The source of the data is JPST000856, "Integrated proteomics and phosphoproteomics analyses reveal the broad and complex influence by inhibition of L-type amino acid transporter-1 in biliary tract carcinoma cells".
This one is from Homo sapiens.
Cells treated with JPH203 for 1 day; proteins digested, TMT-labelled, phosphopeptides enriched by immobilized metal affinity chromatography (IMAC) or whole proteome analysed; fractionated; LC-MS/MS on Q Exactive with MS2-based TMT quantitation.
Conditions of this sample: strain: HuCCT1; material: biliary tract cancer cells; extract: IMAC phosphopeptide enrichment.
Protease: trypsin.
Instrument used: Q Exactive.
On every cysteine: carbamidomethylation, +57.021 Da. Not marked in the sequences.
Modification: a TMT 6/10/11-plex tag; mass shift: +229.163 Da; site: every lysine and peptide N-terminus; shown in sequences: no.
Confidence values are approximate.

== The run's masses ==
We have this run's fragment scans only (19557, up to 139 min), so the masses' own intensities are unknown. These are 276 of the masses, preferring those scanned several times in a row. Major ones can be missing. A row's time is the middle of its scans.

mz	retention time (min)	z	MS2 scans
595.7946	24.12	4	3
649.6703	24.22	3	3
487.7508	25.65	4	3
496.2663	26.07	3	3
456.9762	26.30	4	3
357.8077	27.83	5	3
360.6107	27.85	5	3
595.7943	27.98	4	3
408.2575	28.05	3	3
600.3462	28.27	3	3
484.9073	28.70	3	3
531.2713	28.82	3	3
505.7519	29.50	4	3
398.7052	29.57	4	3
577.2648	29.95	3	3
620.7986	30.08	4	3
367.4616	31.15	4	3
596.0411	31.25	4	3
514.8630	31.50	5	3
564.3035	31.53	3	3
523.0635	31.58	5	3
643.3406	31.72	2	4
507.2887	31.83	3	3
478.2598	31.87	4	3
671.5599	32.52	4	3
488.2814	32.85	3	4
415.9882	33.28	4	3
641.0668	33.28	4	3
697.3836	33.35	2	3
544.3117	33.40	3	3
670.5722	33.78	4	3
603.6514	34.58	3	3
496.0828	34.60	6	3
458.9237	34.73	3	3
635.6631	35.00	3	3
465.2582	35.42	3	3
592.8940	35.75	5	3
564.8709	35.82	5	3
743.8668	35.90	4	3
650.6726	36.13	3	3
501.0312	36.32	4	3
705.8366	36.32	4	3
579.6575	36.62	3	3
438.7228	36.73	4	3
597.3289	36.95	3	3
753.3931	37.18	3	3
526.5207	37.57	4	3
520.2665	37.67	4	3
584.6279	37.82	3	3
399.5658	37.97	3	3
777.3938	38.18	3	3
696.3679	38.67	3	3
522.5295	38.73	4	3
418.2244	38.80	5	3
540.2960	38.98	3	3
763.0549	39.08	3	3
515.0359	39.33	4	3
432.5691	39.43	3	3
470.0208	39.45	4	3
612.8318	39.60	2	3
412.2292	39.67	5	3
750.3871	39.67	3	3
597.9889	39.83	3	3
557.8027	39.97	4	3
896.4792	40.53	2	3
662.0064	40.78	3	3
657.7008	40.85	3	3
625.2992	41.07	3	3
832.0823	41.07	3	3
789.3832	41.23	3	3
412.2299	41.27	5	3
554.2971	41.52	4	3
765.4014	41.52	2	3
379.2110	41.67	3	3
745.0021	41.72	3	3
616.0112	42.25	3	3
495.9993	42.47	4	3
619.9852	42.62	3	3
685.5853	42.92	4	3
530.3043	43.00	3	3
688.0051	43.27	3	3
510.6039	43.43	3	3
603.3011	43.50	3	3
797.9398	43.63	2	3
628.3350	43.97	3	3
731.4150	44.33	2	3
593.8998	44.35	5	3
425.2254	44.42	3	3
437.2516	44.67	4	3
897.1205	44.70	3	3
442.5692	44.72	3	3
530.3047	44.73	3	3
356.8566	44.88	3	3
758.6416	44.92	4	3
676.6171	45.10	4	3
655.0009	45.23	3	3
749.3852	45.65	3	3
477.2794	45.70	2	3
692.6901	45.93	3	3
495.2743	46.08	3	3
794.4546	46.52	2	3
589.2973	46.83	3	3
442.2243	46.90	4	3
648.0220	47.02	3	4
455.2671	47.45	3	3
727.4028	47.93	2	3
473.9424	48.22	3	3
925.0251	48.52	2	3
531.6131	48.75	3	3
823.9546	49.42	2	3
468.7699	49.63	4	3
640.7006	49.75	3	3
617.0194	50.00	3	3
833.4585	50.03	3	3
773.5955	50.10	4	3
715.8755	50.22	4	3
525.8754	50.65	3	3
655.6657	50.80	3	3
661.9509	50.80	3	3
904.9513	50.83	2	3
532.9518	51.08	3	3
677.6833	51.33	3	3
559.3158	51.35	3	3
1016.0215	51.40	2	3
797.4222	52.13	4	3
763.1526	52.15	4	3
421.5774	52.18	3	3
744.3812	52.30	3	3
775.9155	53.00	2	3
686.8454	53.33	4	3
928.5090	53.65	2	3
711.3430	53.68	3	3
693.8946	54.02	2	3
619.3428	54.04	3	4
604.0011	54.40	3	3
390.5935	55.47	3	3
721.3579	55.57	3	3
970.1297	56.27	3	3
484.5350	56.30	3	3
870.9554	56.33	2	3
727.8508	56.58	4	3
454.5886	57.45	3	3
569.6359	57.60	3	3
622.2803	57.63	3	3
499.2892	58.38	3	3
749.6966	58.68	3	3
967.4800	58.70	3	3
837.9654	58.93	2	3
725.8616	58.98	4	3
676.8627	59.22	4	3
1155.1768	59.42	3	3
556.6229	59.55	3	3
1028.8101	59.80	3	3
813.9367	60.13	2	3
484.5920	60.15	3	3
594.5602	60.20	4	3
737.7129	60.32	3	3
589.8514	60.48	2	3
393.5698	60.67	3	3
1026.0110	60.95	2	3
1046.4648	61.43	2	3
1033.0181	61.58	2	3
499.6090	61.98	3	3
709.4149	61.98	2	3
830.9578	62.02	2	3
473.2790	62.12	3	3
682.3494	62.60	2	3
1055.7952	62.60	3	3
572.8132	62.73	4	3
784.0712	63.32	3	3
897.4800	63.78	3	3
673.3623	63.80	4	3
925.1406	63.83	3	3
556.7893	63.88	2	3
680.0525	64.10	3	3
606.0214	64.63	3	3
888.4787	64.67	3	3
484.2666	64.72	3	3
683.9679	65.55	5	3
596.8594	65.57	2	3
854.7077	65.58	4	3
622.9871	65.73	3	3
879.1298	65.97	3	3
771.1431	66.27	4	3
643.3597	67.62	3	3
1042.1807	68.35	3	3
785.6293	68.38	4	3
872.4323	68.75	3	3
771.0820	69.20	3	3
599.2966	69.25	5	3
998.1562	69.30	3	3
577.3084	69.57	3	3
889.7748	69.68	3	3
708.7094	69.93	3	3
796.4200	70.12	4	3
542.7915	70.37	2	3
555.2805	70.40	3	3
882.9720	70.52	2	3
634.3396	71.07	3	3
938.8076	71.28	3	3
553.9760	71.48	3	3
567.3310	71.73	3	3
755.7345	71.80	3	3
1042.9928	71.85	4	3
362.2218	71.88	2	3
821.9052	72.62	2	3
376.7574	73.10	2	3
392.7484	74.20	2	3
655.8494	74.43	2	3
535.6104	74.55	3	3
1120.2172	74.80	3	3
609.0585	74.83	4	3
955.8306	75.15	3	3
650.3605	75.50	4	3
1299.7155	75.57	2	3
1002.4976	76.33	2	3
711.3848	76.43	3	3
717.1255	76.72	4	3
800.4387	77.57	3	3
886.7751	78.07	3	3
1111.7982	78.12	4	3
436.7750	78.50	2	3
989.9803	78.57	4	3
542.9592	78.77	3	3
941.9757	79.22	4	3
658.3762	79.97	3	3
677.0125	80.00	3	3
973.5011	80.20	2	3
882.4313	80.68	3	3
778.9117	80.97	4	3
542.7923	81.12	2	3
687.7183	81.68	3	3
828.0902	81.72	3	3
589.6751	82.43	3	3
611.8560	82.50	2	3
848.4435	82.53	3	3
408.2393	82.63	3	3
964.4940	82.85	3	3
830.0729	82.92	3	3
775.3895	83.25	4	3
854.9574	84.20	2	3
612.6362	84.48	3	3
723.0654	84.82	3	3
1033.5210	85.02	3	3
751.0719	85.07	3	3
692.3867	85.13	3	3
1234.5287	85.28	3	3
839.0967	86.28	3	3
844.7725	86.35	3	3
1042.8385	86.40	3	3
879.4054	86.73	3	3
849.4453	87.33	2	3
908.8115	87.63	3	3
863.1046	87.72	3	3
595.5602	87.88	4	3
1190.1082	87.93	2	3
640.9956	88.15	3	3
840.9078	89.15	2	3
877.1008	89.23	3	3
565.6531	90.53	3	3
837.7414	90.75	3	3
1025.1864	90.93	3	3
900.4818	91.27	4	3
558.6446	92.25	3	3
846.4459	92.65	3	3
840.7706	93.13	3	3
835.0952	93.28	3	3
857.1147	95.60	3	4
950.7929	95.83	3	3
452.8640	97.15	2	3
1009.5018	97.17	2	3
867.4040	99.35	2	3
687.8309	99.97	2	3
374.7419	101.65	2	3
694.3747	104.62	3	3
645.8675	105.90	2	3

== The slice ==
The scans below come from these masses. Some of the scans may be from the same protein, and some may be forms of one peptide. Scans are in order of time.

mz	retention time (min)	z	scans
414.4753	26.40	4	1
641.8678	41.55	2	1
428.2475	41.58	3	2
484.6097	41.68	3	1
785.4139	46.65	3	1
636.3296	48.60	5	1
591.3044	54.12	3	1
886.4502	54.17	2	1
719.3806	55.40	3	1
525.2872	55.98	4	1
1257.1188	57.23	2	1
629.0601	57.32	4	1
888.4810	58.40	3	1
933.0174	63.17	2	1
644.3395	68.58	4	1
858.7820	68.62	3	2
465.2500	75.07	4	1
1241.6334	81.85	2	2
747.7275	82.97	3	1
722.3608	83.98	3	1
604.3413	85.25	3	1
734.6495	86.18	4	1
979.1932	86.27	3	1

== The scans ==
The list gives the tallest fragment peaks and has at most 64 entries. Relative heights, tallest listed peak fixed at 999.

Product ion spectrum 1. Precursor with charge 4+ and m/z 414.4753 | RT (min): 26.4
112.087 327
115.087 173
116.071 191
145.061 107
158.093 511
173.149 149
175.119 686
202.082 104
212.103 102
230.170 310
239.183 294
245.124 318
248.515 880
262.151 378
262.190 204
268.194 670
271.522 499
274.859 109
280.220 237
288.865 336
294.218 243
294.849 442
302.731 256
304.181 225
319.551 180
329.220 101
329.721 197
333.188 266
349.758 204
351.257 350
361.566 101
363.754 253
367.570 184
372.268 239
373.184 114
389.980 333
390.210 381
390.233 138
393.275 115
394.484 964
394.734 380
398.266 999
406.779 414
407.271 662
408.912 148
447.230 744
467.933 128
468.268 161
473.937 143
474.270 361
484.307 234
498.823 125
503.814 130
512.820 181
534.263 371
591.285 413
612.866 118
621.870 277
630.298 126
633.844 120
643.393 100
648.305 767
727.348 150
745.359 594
Best match: KRS(+79.97)PGGSGGASR
Est. probability: 0.99
Source protein: Endoplasmic reticulum metallopeptidase 1 (ERMP1, Q7Z2K6)
Peaks accounted for: 248.52 b2^3, 648.31 y8, 447.23 y5, 175.12 y1, 745.36 y9, 158.09 y1-NH3, 406.78 b3-H3PO4^2, 591.29 y7, 390.21 y4, 262.15 y2, 534.26 y6, 389.98 parent-H3PO4^4, 112.09 imm. R-NH3, 245.12 y2-NH3, 230.17 whole tag, 333.19 y3, 363.75 b2-NH3^2, 294.22 b1^2, 372.27 b2^2, 304.18 b3^3, 727.35 y9-H2O, 390.23 parent-H3PO4^4 iso1, 630.30 y8-H2O, 612.87 b9-H3PO4^2, 373.18 y9^2, 145.06 int. GS, 202.08 int. GGS, 212.10 int. PGG

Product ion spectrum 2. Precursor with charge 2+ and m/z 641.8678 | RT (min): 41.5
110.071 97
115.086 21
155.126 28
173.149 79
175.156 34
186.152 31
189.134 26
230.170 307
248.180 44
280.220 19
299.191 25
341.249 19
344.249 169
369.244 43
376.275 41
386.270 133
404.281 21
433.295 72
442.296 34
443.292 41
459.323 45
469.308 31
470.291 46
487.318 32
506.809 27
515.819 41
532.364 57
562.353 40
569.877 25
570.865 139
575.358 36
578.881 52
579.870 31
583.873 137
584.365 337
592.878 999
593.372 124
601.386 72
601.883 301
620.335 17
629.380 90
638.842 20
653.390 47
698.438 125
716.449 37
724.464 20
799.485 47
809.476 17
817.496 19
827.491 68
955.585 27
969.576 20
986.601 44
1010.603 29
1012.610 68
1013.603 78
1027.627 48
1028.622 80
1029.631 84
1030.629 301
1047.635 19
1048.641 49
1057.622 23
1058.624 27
Best match: RTPS(+79.97)VGK
Est. probability: 0.99
Source protein: Proliferation marker protein Ki-67 (MKI67, P46013)
Peaks accounted for: 592.88 parent-H3PO4^2, 584.37 b3, 230.17 whole tag, 386.27 b1, 698.44 y5-H3PO4, 601.39 y4-H3PO4, 433.30 y2, 532.36 y3, 653.39 b4-H3PO4, 799.49 y6-H3PO4, 470.29 b2-NH3, 459.32 a2, 376.28 y1, 487.32 b2, 469.31 b2-H2O, 809.48 b6-H3PO4

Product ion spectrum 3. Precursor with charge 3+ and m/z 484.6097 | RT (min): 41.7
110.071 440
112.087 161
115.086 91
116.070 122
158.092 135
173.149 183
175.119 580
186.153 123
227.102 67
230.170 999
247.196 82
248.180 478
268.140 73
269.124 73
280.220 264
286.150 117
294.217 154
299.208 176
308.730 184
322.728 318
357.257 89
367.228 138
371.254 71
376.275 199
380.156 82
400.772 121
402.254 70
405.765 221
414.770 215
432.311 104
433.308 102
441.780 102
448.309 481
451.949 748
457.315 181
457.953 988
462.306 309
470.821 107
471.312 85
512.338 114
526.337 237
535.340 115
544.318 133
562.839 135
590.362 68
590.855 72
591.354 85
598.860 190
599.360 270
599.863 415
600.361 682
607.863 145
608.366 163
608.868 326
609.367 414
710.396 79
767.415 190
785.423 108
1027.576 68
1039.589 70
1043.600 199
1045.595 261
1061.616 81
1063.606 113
Best match: KGPS(+79.97)LQQR
Est. probability: 0.99
Source protein: Uveal autoantigen with coiled-coil domains and ankyrin repeats (UACA, Q9BZF9)
Peaks accounted for: 230.17 whole tag, 451.95 parent-H3PO4^3, 175.12 y1, 322.73 b2^2, 462.31 b5-H3PO4^2, 526.34 b6-H3PO4^2, 405.77 b4-H3PO4^2, 767.42 y7-H3PO4, 112.09 imm. R-NH3, 294.22 b1^2, 158.09 y1-NH3, 544.32 y4, 286.15 y2-NH3, 710.40 y6-H3PO4, 371.25 b3^2, 590.36 b7-H3PO4^2

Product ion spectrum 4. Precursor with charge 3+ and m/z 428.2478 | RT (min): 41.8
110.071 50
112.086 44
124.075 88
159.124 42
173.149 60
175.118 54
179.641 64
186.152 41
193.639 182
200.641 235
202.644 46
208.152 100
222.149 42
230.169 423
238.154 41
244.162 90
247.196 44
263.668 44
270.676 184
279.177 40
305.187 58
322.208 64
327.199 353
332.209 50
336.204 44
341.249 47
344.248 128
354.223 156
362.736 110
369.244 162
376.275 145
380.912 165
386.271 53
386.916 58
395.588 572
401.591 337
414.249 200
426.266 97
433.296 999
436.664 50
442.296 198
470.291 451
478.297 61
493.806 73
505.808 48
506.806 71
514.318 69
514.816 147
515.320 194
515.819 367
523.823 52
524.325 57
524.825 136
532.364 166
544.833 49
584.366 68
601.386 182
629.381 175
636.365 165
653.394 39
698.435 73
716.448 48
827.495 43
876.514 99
The same neutral mass as scan 2, in a different charge state and at about the same time. Shared peaks include scan 2's b1, b3, y1, y2 and y3.
Best match: RTPS(+79.97)VGK
Est. probability: 0.98
Source protein: Proliferation marker protein Ki-67 (MKI67, P46013)
Peaks accounted for: 433.30 y2, 395.59 parent-H3PO4^3, 470.29 b2-NH3, 230.17 whole tag, 327.20 b4-H3PO4^2, 601.39 y4-H3PO4, 193.64 b1^2, 532.36 y3, 376.28 y1, 244.16 b2^2, 698.44 y5-H3PO4, 584.37 b3, 386.27 b1, 112.09 imm. R-NH3, 653.39 b4-H3PO4

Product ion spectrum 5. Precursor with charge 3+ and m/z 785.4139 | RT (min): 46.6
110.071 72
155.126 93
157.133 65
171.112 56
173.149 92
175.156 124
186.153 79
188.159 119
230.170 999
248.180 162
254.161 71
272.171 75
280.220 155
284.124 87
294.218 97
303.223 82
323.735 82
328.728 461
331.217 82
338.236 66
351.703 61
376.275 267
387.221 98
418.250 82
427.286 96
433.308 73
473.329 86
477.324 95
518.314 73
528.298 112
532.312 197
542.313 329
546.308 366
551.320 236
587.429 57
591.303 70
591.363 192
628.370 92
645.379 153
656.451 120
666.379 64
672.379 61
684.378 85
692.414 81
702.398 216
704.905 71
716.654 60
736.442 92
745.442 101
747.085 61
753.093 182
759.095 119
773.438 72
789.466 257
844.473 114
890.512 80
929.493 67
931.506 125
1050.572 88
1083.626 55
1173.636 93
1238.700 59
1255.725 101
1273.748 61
Best match: KS(+79.97)PQSDPADTPTNTK
Est. probability: 0.99
Source protein: Proliferation marker protein Ki-67 (MKI67, P46013)
Peaks accounted for: 230.17 whole tag, 328.73 b2-H3PO4^2, 542.31 b6-H3PO4^2, 376.28 y1, 789.47 y5, 591.36 y3, 656.45 b2-H3PO4, 294.22 b1^2, 477.32 y2, 1173.64 y9, 284.12 int. DPA, 692.41 y4, 890.51 y6, 591.30 b6^2, 587.43 b1, 1083.63 b6-H3PO4

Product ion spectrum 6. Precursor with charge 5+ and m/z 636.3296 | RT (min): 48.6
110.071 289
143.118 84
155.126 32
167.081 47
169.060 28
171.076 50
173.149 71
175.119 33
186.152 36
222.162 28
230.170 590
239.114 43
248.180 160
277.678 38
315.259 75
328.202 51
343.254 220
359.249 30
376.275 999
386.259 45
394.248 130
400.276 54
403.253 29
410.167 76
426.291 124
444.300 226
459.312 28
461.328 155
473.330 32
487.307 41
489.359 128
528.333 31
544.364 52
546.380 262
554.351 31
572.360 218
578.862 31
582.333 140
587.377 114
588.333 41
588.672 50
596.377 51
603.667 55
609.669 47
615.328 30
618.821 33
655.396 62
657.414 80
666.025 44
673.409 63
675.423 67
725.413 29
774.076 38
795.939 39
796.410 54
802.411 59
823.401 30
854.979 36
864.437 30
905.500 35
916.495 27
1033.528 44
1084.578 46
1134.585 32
Best match: LTQTSGQ(+0.98)STHTHKEPAS(+79.97)GDEGIK
Est. probability: 0.50
Competing matches: LTQTSGQSTHTHKEPAS(+79.97)GDEGIK as its M+1 isotope [0.35]
Deamidation and a 13C precursor both add about 1 Da.
Source protein: Proliferation marker protein Ki-67 (MKI67, P46013)
Fragments explained for the leading candidate: 376.28 y1, 230.17 whole tag, 110.07 imm. H, 546.38 y3, 444.30 b2, 343.25 b1, 572.36 b3, 489.36 y2, 426.29 b2-H2O, 657.41 y4-H2O, 315.26 a1, 675.42 y4, 673.41 b4, 655.40 b4-H2O, 544.36 a3, 1084.58 y9-H3PO4, 666.03 b14^3, 1033.53 b8, 239.11 int. TH, 487.31 int. KE, 1134.59 b9, 554.35 b3-H2O, 359.25 y1-NH3, 725.41 int. THKE, 459.31 int. KE-CO, 916.50 y7-H3PO4

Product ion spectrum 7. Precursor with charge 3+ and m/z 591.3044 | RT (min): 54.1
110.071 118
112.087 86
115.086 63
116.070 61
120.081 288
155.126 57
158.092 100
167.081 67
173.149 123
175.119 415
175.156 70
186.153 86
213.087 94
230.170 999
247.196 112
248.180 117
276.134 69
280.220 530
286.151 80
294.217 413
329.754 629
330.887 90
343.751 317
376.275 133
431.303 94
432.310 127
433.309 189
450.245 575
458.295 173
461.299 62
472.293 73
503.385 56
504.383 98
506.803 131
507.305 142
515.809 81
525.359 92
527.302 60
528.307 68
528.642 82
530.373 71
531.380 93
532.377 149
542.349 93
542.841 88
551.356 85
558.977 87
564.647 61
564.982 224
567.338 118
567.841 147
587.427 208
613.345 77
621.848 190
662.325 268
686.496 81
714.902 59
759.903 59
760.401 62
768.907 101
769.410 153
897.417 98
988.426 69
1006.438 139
Best match: KVPCS(+79.97)PDFQR
Est. probability: 0.99
Source protein: Very large A-kinase anchor protein (CRYBG3, Q68DQ2)
Peaks accounted for: 230.17 whole tag, 450.25 y3, 175.12 y1, 294.22 b1^2, 343.75 b2^2, 120.08 imm. F, 662.33 y5, 587.43 b1, 507.31 b5-H3PO4^2 iso1, 506.80 b5-H3PO4^2, 158.09 y1-NH3, 112.09 imm. R-NH3, 686.50 b2, 286.15 y2-NH3, 472.29 b4^2, 988.43 y8-H3PO4

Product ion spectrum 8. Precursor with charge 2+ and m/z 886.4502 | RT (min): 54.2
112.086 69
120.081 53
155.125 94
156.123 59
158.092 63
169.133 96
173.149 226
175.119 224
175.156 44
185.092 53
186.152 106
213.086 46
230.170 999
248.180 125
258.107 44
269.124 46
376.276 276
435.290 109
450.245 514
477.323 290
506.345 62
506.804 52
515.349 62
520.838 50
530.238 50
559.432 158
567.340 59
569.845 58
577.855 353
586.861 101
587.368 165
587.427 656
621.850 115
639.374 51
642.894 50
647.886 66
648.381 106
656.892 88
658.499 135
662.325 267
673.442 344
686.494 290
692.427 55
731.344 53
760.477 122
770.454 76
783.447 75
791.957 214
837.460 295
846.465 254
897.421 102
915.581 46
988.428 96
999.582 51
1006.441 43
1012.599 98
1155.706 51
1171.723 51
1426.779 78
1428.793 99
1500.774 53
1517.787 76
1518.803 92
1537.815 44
The same neutral mass as scan 7, in a different charge state and at about the same time. Recurring here: scan 7's b1, b2, y1, y3 and y5.
Best match: KVPCS(+79.97)PDFQR
Est. probability: 0.99
Source protein: Very large A-kinase anchor protein (CRYBG3, Q68DQ2)
Peaks accounted for: 230.17 whole tag, 587.43 b1, 450.25 y3, 837.46 parent-H3PO4^2, 686.49 b2, 662.33 y5, 175.12 y1, 559.43 a1, 658.50 a2, 1012.60 b5-H3PO4, 988.43 y8-H3PO4, 112.09 imm. R-NH3, 158.09 y1-NH3, 120.08 imm. F, 731.34 y6-H3PO4, 506.80 b5-H3PO4^2

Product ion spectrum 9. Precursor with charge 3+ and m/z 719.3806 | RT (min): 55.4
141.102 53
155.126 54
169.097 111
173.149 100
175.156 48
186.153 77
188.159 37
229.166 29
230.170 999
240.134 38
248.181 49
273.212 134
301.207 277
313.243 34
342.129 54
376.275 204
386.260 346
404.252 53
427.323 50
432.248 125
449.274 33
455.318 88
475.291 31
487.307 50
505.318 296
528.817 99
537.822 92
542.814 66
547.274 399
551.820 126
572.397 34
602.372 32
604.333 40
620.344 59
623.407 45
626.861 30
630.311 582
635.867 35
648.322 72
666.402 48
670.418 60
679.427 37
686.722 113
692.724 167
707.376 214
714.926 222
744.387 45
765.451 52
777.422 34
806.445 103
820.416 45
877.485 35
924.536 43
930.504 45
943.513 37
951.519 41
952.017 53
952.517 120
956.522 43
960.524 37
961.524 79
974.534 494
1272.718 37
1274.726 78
Best match: AMDT(+79.97)PKPAVSDEK
Est. probability: 0.99
Source protein: Proliferation marker protein Ki-67 (MKI67, P46013)
Peaks accounted for: 230.17 whole tag, 630.31 b4-H3PO4, 974.53 y7, 547.27 b3, 505.32 y2, 301.21 b1, 714.93 y9^2, 707.38 y4, 376.28 y1, 273.21 a1, 432.25 b2, 686.72 parent-H3PO4^3, 169.10 int. PA, 806.45 y5, 455.32 int. PK, 542.81 b6-H3PO4^2, 620.34 y3, 141.10 int. PA-CO, 404.25 a2, 427.32 int. PK-CO, 487.31 y2-H2O, 666.40 y8^2, 623.41 int. PKPA, 956.52 y7-H2O, 877.49 y6, 777.42 b11-H3PO4^2, 626.86 b8-H3PO4^2

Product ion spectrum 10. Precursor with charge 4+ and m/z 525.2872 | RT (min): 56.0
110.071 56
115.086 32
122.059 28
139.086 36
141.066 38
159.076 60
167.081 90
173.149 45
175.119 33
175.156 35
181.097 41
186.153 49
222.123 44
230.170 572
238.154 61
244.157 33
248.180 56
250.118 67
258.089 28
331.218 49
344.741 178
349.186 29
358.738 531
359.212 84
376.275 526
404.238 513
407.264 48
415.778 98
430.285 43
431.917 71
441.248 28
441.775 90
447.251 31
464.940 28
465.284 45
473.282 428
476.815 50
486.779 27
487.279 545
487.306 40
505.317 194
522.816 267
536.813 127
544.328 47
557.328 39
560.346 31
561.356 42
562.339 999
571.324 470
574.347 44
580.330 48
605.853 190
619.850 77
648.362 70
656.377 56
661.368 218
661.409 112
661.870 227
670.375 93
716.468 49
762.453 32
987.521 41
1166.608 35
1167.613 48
Best match: EKPCVS(+79.97)PTVGEK
Est. probability: 0.99
Source protein: Very large A-kinase anchor protein (CRYBG3, Q68DQ2)
Peaks accounted for: 562.34 y3, 230.17 whole tag, 487.28 b4^2, 358.74 b2^2, 376.28 y1, 571.32 b6-H3PO4^2, 505.32 y2, 536.81 b5^2, 661.41 y4, 670.38 b8-H3PO4^2, 359.21 b1, 619.85 b7-H3PO4^2, 331.22 a1, 716.47 b2, 407.26 b3^2, 544.33 y3-H2O, 487.31 y2-H2O, 244.16 y2-H2O^2, 762.45 y5, 258.09 int. PC

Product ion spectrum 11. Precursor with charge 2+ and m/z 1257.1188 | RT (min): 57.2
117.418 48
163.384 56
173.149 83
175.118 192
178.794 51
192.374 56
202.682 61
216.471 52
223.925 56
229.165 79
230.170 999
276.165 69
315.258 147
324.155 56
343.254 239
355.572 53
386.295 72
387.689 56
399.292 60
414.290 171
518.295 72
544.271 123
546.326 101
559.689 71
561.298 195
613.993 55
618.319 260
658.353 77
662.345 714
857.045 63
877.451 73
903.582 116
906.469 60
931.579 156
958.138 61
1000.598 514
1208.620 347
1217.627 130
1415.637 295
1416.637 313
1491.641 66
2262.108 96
Best match: IACKS(+79.97)PPPESMDTPTSTR
Est. probability: 0.90
Source protein: Proliferation marker protein Ki-67 (MKI67, P46013)
Peaks accounted for: 230.17 whole tag, 662.35 y6, 1000.60 b5-H3PO4, 1416.64 y13 iso1, 1415.64 y13, 343.25 b1, 561.30 y5, 175.12 y1, 414.29 b2, 931.58 b4, 315.26 a1, 544.27 y5-NH3, 903.58 a4, 546.33 a3, 877.45 b12-H3PO4^2, 386.30 a2, 518.30 int. CK, 276.17 y2, 324.16 int. PPE

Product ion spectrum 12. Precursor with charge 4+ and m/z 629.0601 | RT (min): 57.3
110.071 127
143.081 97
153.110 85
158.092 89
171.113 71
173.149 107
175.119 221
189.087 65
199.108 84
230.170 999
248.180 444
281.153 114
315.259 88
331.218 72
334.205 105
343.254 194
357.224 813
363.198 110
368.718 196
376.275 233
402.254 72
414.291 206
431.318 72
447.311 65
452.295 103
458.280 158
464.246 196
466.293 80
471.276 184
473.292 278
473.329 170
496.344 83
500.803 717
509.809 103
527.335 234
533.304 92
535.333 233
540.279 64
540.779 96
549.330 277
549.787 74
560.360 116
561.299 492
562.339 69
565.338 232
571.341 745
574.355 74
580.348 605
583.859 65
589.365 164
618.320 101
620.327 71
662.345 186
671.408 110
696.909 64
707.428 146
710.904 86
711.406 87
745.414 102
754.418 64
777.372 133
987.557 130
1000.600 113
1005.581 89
Same neutral mass as scan 11, in a different charge state and at about the same time. Shared peaks include scan 11's b1, b2, y1, y5 and y6.
Best match: IACKS(+79.97)PPPESMDTPTSTR
Est. probability: 0.99
Source protein: Proliferation marker protein Ki-67 (MKI67, P46013)
Peaks accounted for: 230.17 whole tag, 500.80 b5-H3PO4^2, 561.30 y5, 549.33 b6-H3PO4^2, 175.12 y1, 414.29 b2, 464.25 y4, 343.25 b1, 662.35 y6, 777.37 y7, 281.15 y5^2, 1000.60 b5-H3PO4, 363.20 y3, 158.09 y1-NH3, 315.26 a1, 711.41 b9-H3PO4^2 iso1, 710.90 b9-H3PO4^2, 466.29 b4^2, 549.79 b5^2, 754.42 b10-H3PO4^2

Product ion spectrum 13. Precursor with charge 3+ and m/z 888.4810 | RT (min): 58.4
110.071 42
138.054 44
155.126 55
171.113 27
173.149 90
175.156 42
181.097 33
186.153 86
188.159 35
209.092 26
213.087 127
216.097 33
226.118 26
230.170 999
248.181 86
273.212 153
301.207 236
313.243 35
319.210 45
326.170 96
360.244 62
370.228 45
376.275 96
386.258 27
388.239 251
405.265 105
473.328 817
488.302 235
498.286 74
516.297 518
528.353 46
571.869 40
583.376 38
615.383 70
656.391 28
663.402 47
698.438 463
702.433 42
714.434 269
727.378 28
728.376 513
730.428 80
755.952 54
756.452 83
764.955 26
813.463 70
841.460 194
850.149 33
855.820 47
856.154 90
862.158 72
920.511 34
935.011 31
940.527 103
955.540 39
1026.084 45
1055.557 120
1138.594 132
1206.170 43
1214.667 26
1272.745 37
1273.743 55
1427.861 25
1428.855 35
Best match: ASQPDLVDT(+79.97)PTSSKPQPK
Est. probability: 0.99
Source protein: Proliferation marker protein Ki-67 (MKI67, P46013)
Peaks accounted for: 230.17 whole tag, 473.33 y2, 516.30 b3, 728.38 b5, 698.44 y4, 714.43 y9^2, 388.24 b2, 301.21 b1, 488.30 a3, 841.46 b6, 273.21 a1, 1138.59 y16^2, 213.09 int. PD, 1055.56 b8, 940.53 b7, 376.28 y1, 326.17 int. PDL, 856.15 parent-H3PO4^3 iso1, 756.45 y10-H3PO4^2 iso1, 730.43 int. PTSSK, 498.29 b3-H2O, 615.38 y7^2, 813.46 y11-H3PO4^2, 360.24 a2, 755.95 y10-H3PO4^2, 855.82 parent-H3PO4^3, 528.35 y5^2, 370.23 b2-H2O, 571.87 y6^2, 583.38 y3-H2O, 1428.86 y9 iso1, 216.10 int. SQ, 226.12 int. QP, 1427.86 y9

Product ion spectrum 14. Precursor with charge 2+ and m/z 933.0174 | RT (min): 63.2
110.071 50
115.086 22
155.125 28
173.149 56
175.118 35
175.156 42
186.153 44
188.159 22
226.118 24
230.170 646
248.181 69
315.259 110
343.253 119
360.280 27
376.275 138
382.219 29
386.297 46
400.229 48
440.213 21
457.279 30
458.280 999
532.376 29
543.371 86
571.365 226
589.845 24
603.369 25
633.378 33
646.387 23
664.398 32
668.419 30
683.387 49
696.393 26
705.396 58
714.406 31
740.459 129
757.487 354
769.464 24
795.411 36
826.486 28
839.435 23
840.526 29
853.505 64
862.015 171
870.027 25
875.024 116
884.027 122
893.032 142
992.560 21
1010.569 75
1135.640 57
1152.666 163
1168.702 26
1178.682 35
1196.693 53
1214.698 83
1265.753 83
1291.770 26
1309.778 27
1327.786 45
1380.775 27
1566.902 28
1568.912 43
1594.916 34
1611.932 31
Best match: LDIPTGTT(+79.97)PQRK
Est. probability: 0.95
Source protein: Kinesin-like protein KIF11 (KIF11, P52732)
Peaks accounted for: 458.28 b2, 230.17 whole tag, 757.49 y4, 571.37 b3, 376.28 y1, 740.46 y4-NH3, 884.03 parent-H3PO4^2, 343.25 b1, 315.26 a1, 543.37 a3, 1010.57 b8-H3PO4, 1196.69 y9-H3PO4, 668.42 b4, 532.38 y2, 382.22 int. PQR, 840.53 y5-H3PO4, 826.49 b6, 1309.78 y10-H3PO4, 696.39 b11-H3PO4^2, 226.12 int. PQ, 769.46 b5

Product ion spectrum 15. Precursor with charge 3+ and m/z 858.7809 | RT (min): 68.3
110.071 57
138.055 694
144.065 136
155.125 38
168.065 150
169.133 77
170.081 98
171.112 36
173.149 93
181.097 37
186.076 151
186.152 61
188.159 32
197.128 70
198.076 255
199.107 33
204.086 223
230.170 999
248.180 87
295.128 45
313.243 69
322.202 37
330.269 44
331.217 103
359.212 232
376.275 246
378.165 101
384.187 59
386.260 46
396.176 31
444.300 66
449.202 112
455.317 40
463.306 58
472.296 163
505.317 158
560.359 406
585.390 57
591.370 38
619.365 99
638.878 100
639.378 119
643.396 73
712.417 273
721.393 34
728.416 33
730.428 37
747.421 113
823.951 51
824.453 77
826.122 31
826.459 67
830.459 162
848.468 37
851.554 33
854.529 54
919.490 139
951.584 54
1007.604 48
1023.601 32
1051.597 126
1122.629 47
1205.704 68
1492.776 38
Best match: ELFQT(+79.97)PGTDKPTTDEK
Est. probability: 0.95
Competing matches: ELFQTPGT(+79.97)DKPTTDEK [0.05]
Localization is not certain.
Source protein: Proliferation marker protein Ki-67 (MKI67, P46013)
Fragments explained for the leading candidate: 230.17 whole tag, 376.28 y1, 359.21 b1, 472.30 b2, 830.46 b5-H3PO4, 505.32 y2, 919.49 y6, 639.38 y7^2 iso1, 747.42 b4, 331.22 a1, 638.88 y7^2, 619.37 b3, 824.45 y11^2 iso1, 826.46 parent-H3PO4^3 iso1, 444.30 a2, 823.95 y11^2, 591.37 a3, 721.39 y4, 728.42 int. PGTDK, 826.12 parent-H3PO4^3

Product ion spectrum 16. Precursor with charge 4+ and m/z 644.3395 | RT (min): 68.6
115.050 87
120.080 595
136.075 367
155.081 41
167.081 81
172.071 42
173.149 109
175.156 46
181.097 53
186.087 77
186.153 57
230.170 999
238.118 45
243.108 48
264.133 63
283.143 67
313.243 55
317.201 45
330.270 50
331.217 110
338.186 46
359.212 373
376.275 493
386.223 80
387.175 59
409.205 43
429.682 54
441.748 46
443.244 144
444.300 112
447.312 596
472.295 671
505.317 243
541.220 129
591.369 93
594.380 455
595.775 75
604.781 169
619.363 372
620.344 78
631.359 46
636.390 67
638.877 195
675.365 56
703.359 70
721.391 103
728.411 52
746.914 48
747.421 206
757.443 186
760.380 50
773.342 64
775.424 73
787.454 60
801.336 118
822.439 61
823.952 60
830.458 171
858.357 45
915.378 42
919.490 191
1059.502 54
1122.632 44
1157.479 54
Same neutral mass as scan 15, in a different charge state and at about the same time. The peaks in common include scan 15's b3, b4, y1, y2, y4, y6, y7^2 and y11^2.
Best match: ELFQT(+79.97)PGTDKPTTDEK
Est. probability: 0.99
Source protein: Proliferation marker protein Ki-67 (MKI67, P46013)
Peaks accounted for: 230.17 whole tag, 472.30 b2, 120.08 imm. F, 376.28 y1, 359.21 b1, 619.36 b3, 505.32 y2, 747.42 b4, 638.88 y7^2, 919.49 y6, 830.46 b5-H3PO4, 444.30 a2, 331.22 a1, 721.39 y4, 591.37 a3, 620.34 y3, 775.42 y10^2, 822.44 y5, 823.95 y11^2, 728.41 int. PGTDK, 746.91 y9^2, 631.36 int. GTDK, 155.08 int. PG

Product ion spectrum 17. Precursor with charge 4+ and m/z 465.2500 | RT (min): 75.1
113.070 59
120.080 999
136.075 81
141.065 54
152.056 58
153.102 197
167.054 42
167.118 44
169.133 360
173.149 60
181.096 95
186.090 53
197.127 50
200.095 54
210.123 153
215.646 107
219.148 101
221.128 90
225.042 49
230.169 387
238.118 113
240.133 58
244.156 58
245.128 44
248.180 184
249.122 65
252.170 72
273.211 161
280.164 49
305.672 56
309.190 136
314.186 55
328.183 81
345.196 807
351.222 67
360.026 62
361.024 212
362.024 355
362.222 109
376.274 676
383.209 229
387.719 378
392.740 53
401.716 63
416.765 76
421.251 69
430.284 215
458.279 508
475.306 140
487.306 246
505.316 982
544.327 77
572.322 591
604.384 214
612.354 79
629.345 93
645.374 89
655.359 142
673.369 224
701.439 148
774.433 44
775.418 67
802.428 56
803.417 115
Best match: DINTFVGT(+79.97)PVEK
Est. probability: 0.98
Source protein: Proliferation marker protein Ki-67 (MKI67, P46013)
Peaks accounted for: 120.08 imm. F, 505.32 y2, 345.20 b1, 376.27 y1, 572.32 b3, 458.28 b2, 230.17 whole tag, 169.13 int. PV-CO, 487.31 y2-H2O, 673.37 b4, 430.28 a2, 604.38 y3, 701.44 y4, 655.36 b4-H2O, 803.42 b5-NH3, 221.13 int. TF-CO, 645.37 a4, 544.33 a3, 421.25 y6-H3PO4^2, 351.22 y4^2, 249.12 int. TF, 244.16 y2-H2O^2, 802.43 b5-H2O, 392.74 y5-H3PO4^2, 197.13 int. PV

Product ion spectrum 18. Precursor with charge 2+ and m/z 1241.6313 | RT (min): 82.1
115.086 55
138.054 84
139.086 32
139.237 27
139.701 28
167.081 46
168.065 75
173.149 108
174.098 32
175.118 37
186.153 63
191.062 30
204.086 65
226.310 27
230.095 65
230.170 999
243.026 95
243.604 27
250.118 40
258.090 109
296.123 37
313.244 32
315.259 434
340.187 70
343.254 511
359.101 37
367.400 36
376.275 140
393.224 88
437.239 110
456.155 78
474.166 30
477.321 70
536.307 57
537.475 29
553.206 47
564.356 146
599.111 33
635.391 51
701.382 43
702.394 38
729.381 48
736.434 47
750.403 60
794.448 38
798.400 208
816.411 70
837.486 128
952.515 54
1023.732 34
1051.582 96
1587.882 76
Best match: IPCES(+79.97)PPLEVVDTTASTK
Est. probability: 0.99
Source protein: Proliferation marker protein Ki-67 (MKI67, P46013)
Peaks accounted for: 230.17 whole tag, 343.25 b1, 315.26 a1, 798.40 b5-H3PO4, 564.36 y3, 376.28 y1, 837.49 y6, 437.24 int. PPLE, 1051.58 y8, 477.32 y2, 340.19 int. PLE, 536.31 int. PPLEV, 952.52 y7, 635.39 y4, 729.38 b4, 736.43 y5, 701.38 a4

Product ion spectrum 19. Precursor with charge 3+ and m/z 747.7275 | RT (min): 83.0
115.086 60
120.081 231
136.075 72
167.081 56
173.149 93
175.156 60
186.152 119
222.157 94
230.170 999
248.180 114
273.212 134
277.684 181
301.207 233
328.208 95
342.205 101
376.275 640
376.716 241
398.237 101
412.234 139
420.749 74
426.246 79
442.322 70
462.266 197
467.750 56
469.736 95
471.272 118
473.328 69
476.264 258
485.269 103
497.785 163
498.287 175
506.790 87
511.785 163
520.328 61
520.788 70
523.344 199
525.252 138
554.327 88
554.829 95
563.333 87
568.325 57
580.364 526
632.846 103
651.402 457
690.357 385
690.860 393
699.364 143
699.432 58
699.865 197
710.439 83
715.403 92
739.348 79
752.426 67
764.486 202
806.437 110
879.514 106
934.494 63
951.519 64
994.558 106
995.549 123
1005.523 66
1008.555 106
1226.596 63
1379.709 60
Best match: APRES(+79.97)AQAIEDLAGFK
Est. probability: 0.99
Source protein: Proliferation marker protein Ki-67 (MKI67, P46013)
Peaks accounted for: 230.17 whole tag, 376.28 y1, 580.36 y3, 651.40 y4, 690.86 b11-H3PO4^2 iso1, 690.36 b11-H3PO4^2, 476.26 b7-H3PO4^2, 376.72 b5-H3PO4^2, 301.21 b1, 120.08 imm. F, 764.49 y5, 523.34 y2, 277.68 b3^2, 511.79 b8-H3PO4^2, 412.23 b6-H3PO4^2, 525.25 b7^2, 273.21 a1, 879.51 y6, 1008.56 y7, 632.85 b10-H3PO4^2, 342.21 b4^2, 563.33 y3-NH3, 739.35 b11^2, 752.43 b5-H3PO4, 951.52 b7-H3PO4, 1379.71 b11-H3PO4, 568.33 b9-H3PO4^2

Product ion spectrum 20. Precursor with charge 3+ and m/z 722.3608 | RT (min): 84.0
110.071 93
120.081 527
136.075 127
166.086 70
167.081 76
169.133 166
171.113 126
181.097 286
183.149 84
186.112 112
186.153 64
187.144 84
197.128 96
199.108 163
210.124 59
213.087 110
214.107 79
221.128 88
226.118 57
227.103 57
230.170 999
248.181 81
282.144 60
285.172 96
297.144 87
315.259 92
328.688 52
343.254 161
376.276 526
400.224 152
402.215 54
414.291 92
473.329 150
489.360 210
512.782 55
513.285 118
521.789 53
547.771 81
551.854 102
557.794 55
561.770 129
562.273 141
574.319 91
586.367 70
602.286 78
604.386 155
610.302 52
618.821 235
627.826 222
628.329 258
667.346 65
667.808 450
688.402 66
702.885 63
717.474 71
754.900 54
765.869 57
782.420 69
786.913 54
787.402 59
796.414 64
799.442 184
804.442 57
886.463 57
Best match: IACRS(+79.97)PQPDPVGTPTIF
Est. probability: 0.99
Source protein: Proliferation marker protein Ki-67 (MKI67, P46013)
Peaks accounted for: 230.17 whole tag, 120.08 imm. F, 667.81 b9^2, 618.82 b9-H3PO4^2, 799.44 b5-H3PO4, 343.25 b1, 400.22 b5-H3PO4^2, 562.27 b7^2 iso1, 561.77 b7^2, 414.29 b2, 315.26 a1, 574.32 b3, 166.09 y1, 667.35 b10-H3PO4^2, 765.87 b11^2, 512.78 b7-H3PO4^2, 610.30 b8^2

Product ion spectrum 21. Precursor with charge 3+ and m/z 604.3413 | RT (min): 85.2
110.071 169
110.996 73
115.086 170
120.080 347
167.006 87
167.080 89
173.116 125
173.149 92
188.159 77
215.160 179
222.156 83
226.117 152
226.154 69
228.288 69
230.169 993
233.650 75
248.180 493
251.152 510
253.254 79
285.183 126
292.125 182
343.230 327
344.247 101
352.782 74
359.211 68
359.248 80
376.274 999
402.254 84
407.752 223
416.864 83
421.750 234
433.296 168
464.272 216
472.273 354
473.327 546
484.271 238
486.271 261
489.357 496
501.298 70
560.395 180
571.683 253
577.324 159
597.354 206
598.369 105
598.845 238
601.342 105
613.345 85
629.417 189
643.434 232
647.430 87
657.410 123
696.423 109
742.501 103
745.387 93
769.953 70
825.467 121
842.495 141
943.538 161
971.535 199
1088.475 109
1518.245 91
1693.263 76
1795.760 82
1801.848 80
Best match: RDIVEELS(+79.97)ALK
Est. probability: 0.99
Source protein: Proliferation marker protein Ki-67 (MKI67, P46013)
Peaks accounted for: 376.27 y1, 230.17 whole tag, 251.15 b2^2, 489.36 y2, 486.27 b6^2, 571.68 parent-H3PO4^3, 484.27 b2-NH3, 421.75 b5^2, 597.35 b3-NH3, 971.54 b6, 629.42 y4-H3PO4, 560.40 y3, 943.54 a6, 577.32 b8-H3PO4^2, 842.50 b5, 825.47 b5-NH3, 696.42 b4-NH3, 742.50 y5-H3PO4, 359.25 y1-NH3, 501.30 b2

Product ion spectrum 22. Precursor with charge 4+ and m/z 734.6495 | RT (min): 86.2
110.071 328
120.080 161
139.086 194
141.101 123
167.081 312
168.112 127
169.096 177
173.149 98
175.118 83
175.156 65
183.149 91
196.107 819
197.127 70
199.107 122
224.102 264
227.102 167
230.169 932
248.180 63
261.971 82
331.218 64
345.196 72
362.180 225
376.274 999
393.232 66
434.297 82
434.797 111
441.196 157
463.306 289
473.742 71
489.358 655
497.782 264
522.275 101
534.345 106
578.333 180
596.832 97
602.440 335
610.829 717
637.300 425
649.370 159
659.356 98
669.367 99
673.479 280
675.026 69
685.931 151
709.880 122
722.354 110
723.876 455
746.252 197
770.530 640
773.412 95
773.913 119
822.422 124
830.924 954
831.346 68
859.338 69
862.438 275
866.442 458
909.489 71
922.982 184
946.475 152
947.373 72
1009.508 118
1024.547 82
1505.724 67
Best match: YEDKPEPEVDALGS(+79.97)PPALLK
Est. probability: 0.99
Source protein: Very large A-kinase anchor protein (CRYBG3, Q68DQ2)
Peaks accounted for: 376.27 y1, 830.92 b10^2, 230.17 whole tag, 610.83 b6^2, 489.36 y2, 770.53 y5, 866.44 b11^2, 723.88 b8^2, 637.30 b3, 602.44 y3, 673.48 y4, 497.78 b4^2, 922.98 b12^2, 169.10 int. PA, 227.10 int. PE, 441.20 int. PEVD, 141.10 int. PA-CO, 199.11 int. PE-CO, 773.91 b9^2 iso1, 522.28 b2, 659.36 b7^2, 773.41 b9^2, 434.30 y6^2, 393.23 b1

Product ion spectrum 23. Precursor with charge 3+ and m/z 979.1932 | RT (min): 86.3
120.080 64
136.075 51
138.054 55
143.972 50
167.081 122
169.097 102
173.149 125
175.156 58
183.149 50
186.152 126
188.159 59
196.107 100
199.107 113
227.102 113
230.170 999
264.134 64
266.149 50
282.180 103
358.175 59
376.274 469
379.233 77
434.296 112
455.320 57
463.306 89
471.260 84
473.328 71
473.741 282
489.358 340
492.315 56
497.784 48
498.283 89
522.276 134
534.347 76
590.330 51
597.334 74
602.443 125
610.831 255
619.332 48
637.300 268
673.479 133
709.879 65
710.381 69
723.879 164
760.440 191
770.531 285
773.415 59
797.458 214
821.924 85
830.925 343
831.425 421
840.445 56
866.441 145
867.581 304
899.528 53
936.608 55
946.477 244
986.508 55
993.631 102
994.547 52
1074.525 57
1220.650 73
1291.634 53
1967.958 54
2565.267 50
The same neutral mass as scan 22, in a different charge state and at about the same time. Recurring here: scan 22's b10^2, b11^2, y1, y2, y3, y4, y5 and y6^2.
Best match: YEDKPEPEVDALGS(+79.97)PPALLK
Est. probability: 0.99
Source protein: Very large A-kinase anchor protein (CRYBG3, Q68DQ2)
Peaks accounted for: 230.17 whole tag, 376.27 y1, 831.43 b10^2 iso1, 830.93 b10^2, 489.36 y2, 867.58 y6, 770.53 y5, 637.30 b3, 610.83 b6^2, 723.88 b8^2, 866.44 b11^2, 522.28 b2, 673.48 y4, 602.44 y3, 199.11 int. PE-CO, 227.10 int. PE, 434.30 y6^2, 282.18 int. PAL, 993.63 y8-H3PO4, 169.10 int. PA, 821.92 b10-H2O^2, 379.23 int. PPAL, 1220.65 b6, 773.42 b9^2, 1074.53 b15-H2O^2, 455.32 int. KP, 492.32 int. PPALL, 936.61 y7-H3PO4, 136.08 imm. Y, 266.15 int. PPA, 497.78 b4^2

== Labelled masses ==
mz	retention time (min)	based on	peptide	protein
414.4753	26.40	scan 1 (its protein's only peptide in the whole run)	KRS(+79.97)PGGSGGASR	ERMP1 (rests on one peptide)
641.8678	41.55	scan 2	RTPS(+79.97)VGK	MKI67
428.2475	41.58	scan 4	RTPS(+79.97)VGK	MKI67
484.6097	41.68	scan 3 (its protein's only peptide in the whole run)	KGPS(+79.97)LQQR	UACA (rests on one peptide)
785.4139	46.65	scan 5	KS(+79.97)PQSDPADTPTNTK	MKI67
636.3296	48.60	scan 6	LTQTSGQ(+0.98)STHTHKEPAS(+79.97)GDEGIK (uncertain)	MKI67
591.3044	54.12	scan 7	KVPCS(+79.97)PDFQR	CRYBG3
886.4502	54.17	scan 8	KVPCS(+79.97)PDFQR	CRYBG3
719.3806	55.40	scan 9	AMDT(+79.97)PKPAVSDEK	MKI67
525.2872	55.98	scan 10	EKPCVS(+79.97)PTVGEK	CRYBG3
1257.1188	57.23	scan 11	IACKS(+79.97)PPPESMDTPTSTR	MKI67
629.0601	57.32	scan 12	IACKS(+79.97)PPPESMDTPTSTR	MKI67
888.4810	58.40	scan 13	ASQPDLVDT(+79.97)PTSSKPQPK	MKI67
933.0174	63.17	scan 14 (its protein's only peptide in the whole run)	LDIPTGTT(+79.97)PQRK	KIF11 (rests on one peptide)
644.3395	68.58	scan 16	ELFQT(+79.97)PGTDKPTTDEK	MKI67
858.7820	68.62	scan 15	ELFQT(+79.97)PGTDKPTTDEK (site uncertain)	MKI67
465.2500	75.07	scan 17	DINTFVGT(+79.97)PVEK	MKI67
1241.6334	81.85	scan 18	IPCES(+79.97)PPLEVVDTTASTK	MKI67
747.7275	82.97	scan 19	APRES(+79.97)AQAIEDLAGFK	MKI67
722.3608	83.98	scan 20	IACRS(+79.97)PQPDPVGTPTIF	MKI67
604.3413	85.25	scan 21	RDIVEELS(+79.97)ALK	MKI67
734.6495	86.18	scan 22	YEDKPEPEVDALGS(+79.97)PPALLK	CRYBG3
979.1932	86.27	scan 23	YEDKPEPEVDALGS(+79.97)PPALLK	CRYBG3

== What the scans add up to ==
- Scans 2, 4, 5, 6, 9, 11, 12, 13, 15, 16, 17, 18, 19, 20 and 21: 12 peptides of Proliferation marker protein Ki-67 (MKI67, P46013). These scans cover residues 1739-1756, 1860-1874, 1916-1927, 2101-2118, 2128-2138, 2219-2235, 2258-2264, 2321-2336, 2386-2398, 2622-2644, 2704-2721 and 2789-2804 of its 3256 residues.
- Scans 7, 8, 10, 22 and 23: 3 peptides of Very large A-kinase anchor protein (CRYBG3, Q68DQ2). These scans cover residues 391-400, 918-937 and 1275-1286 of its 2970 residues.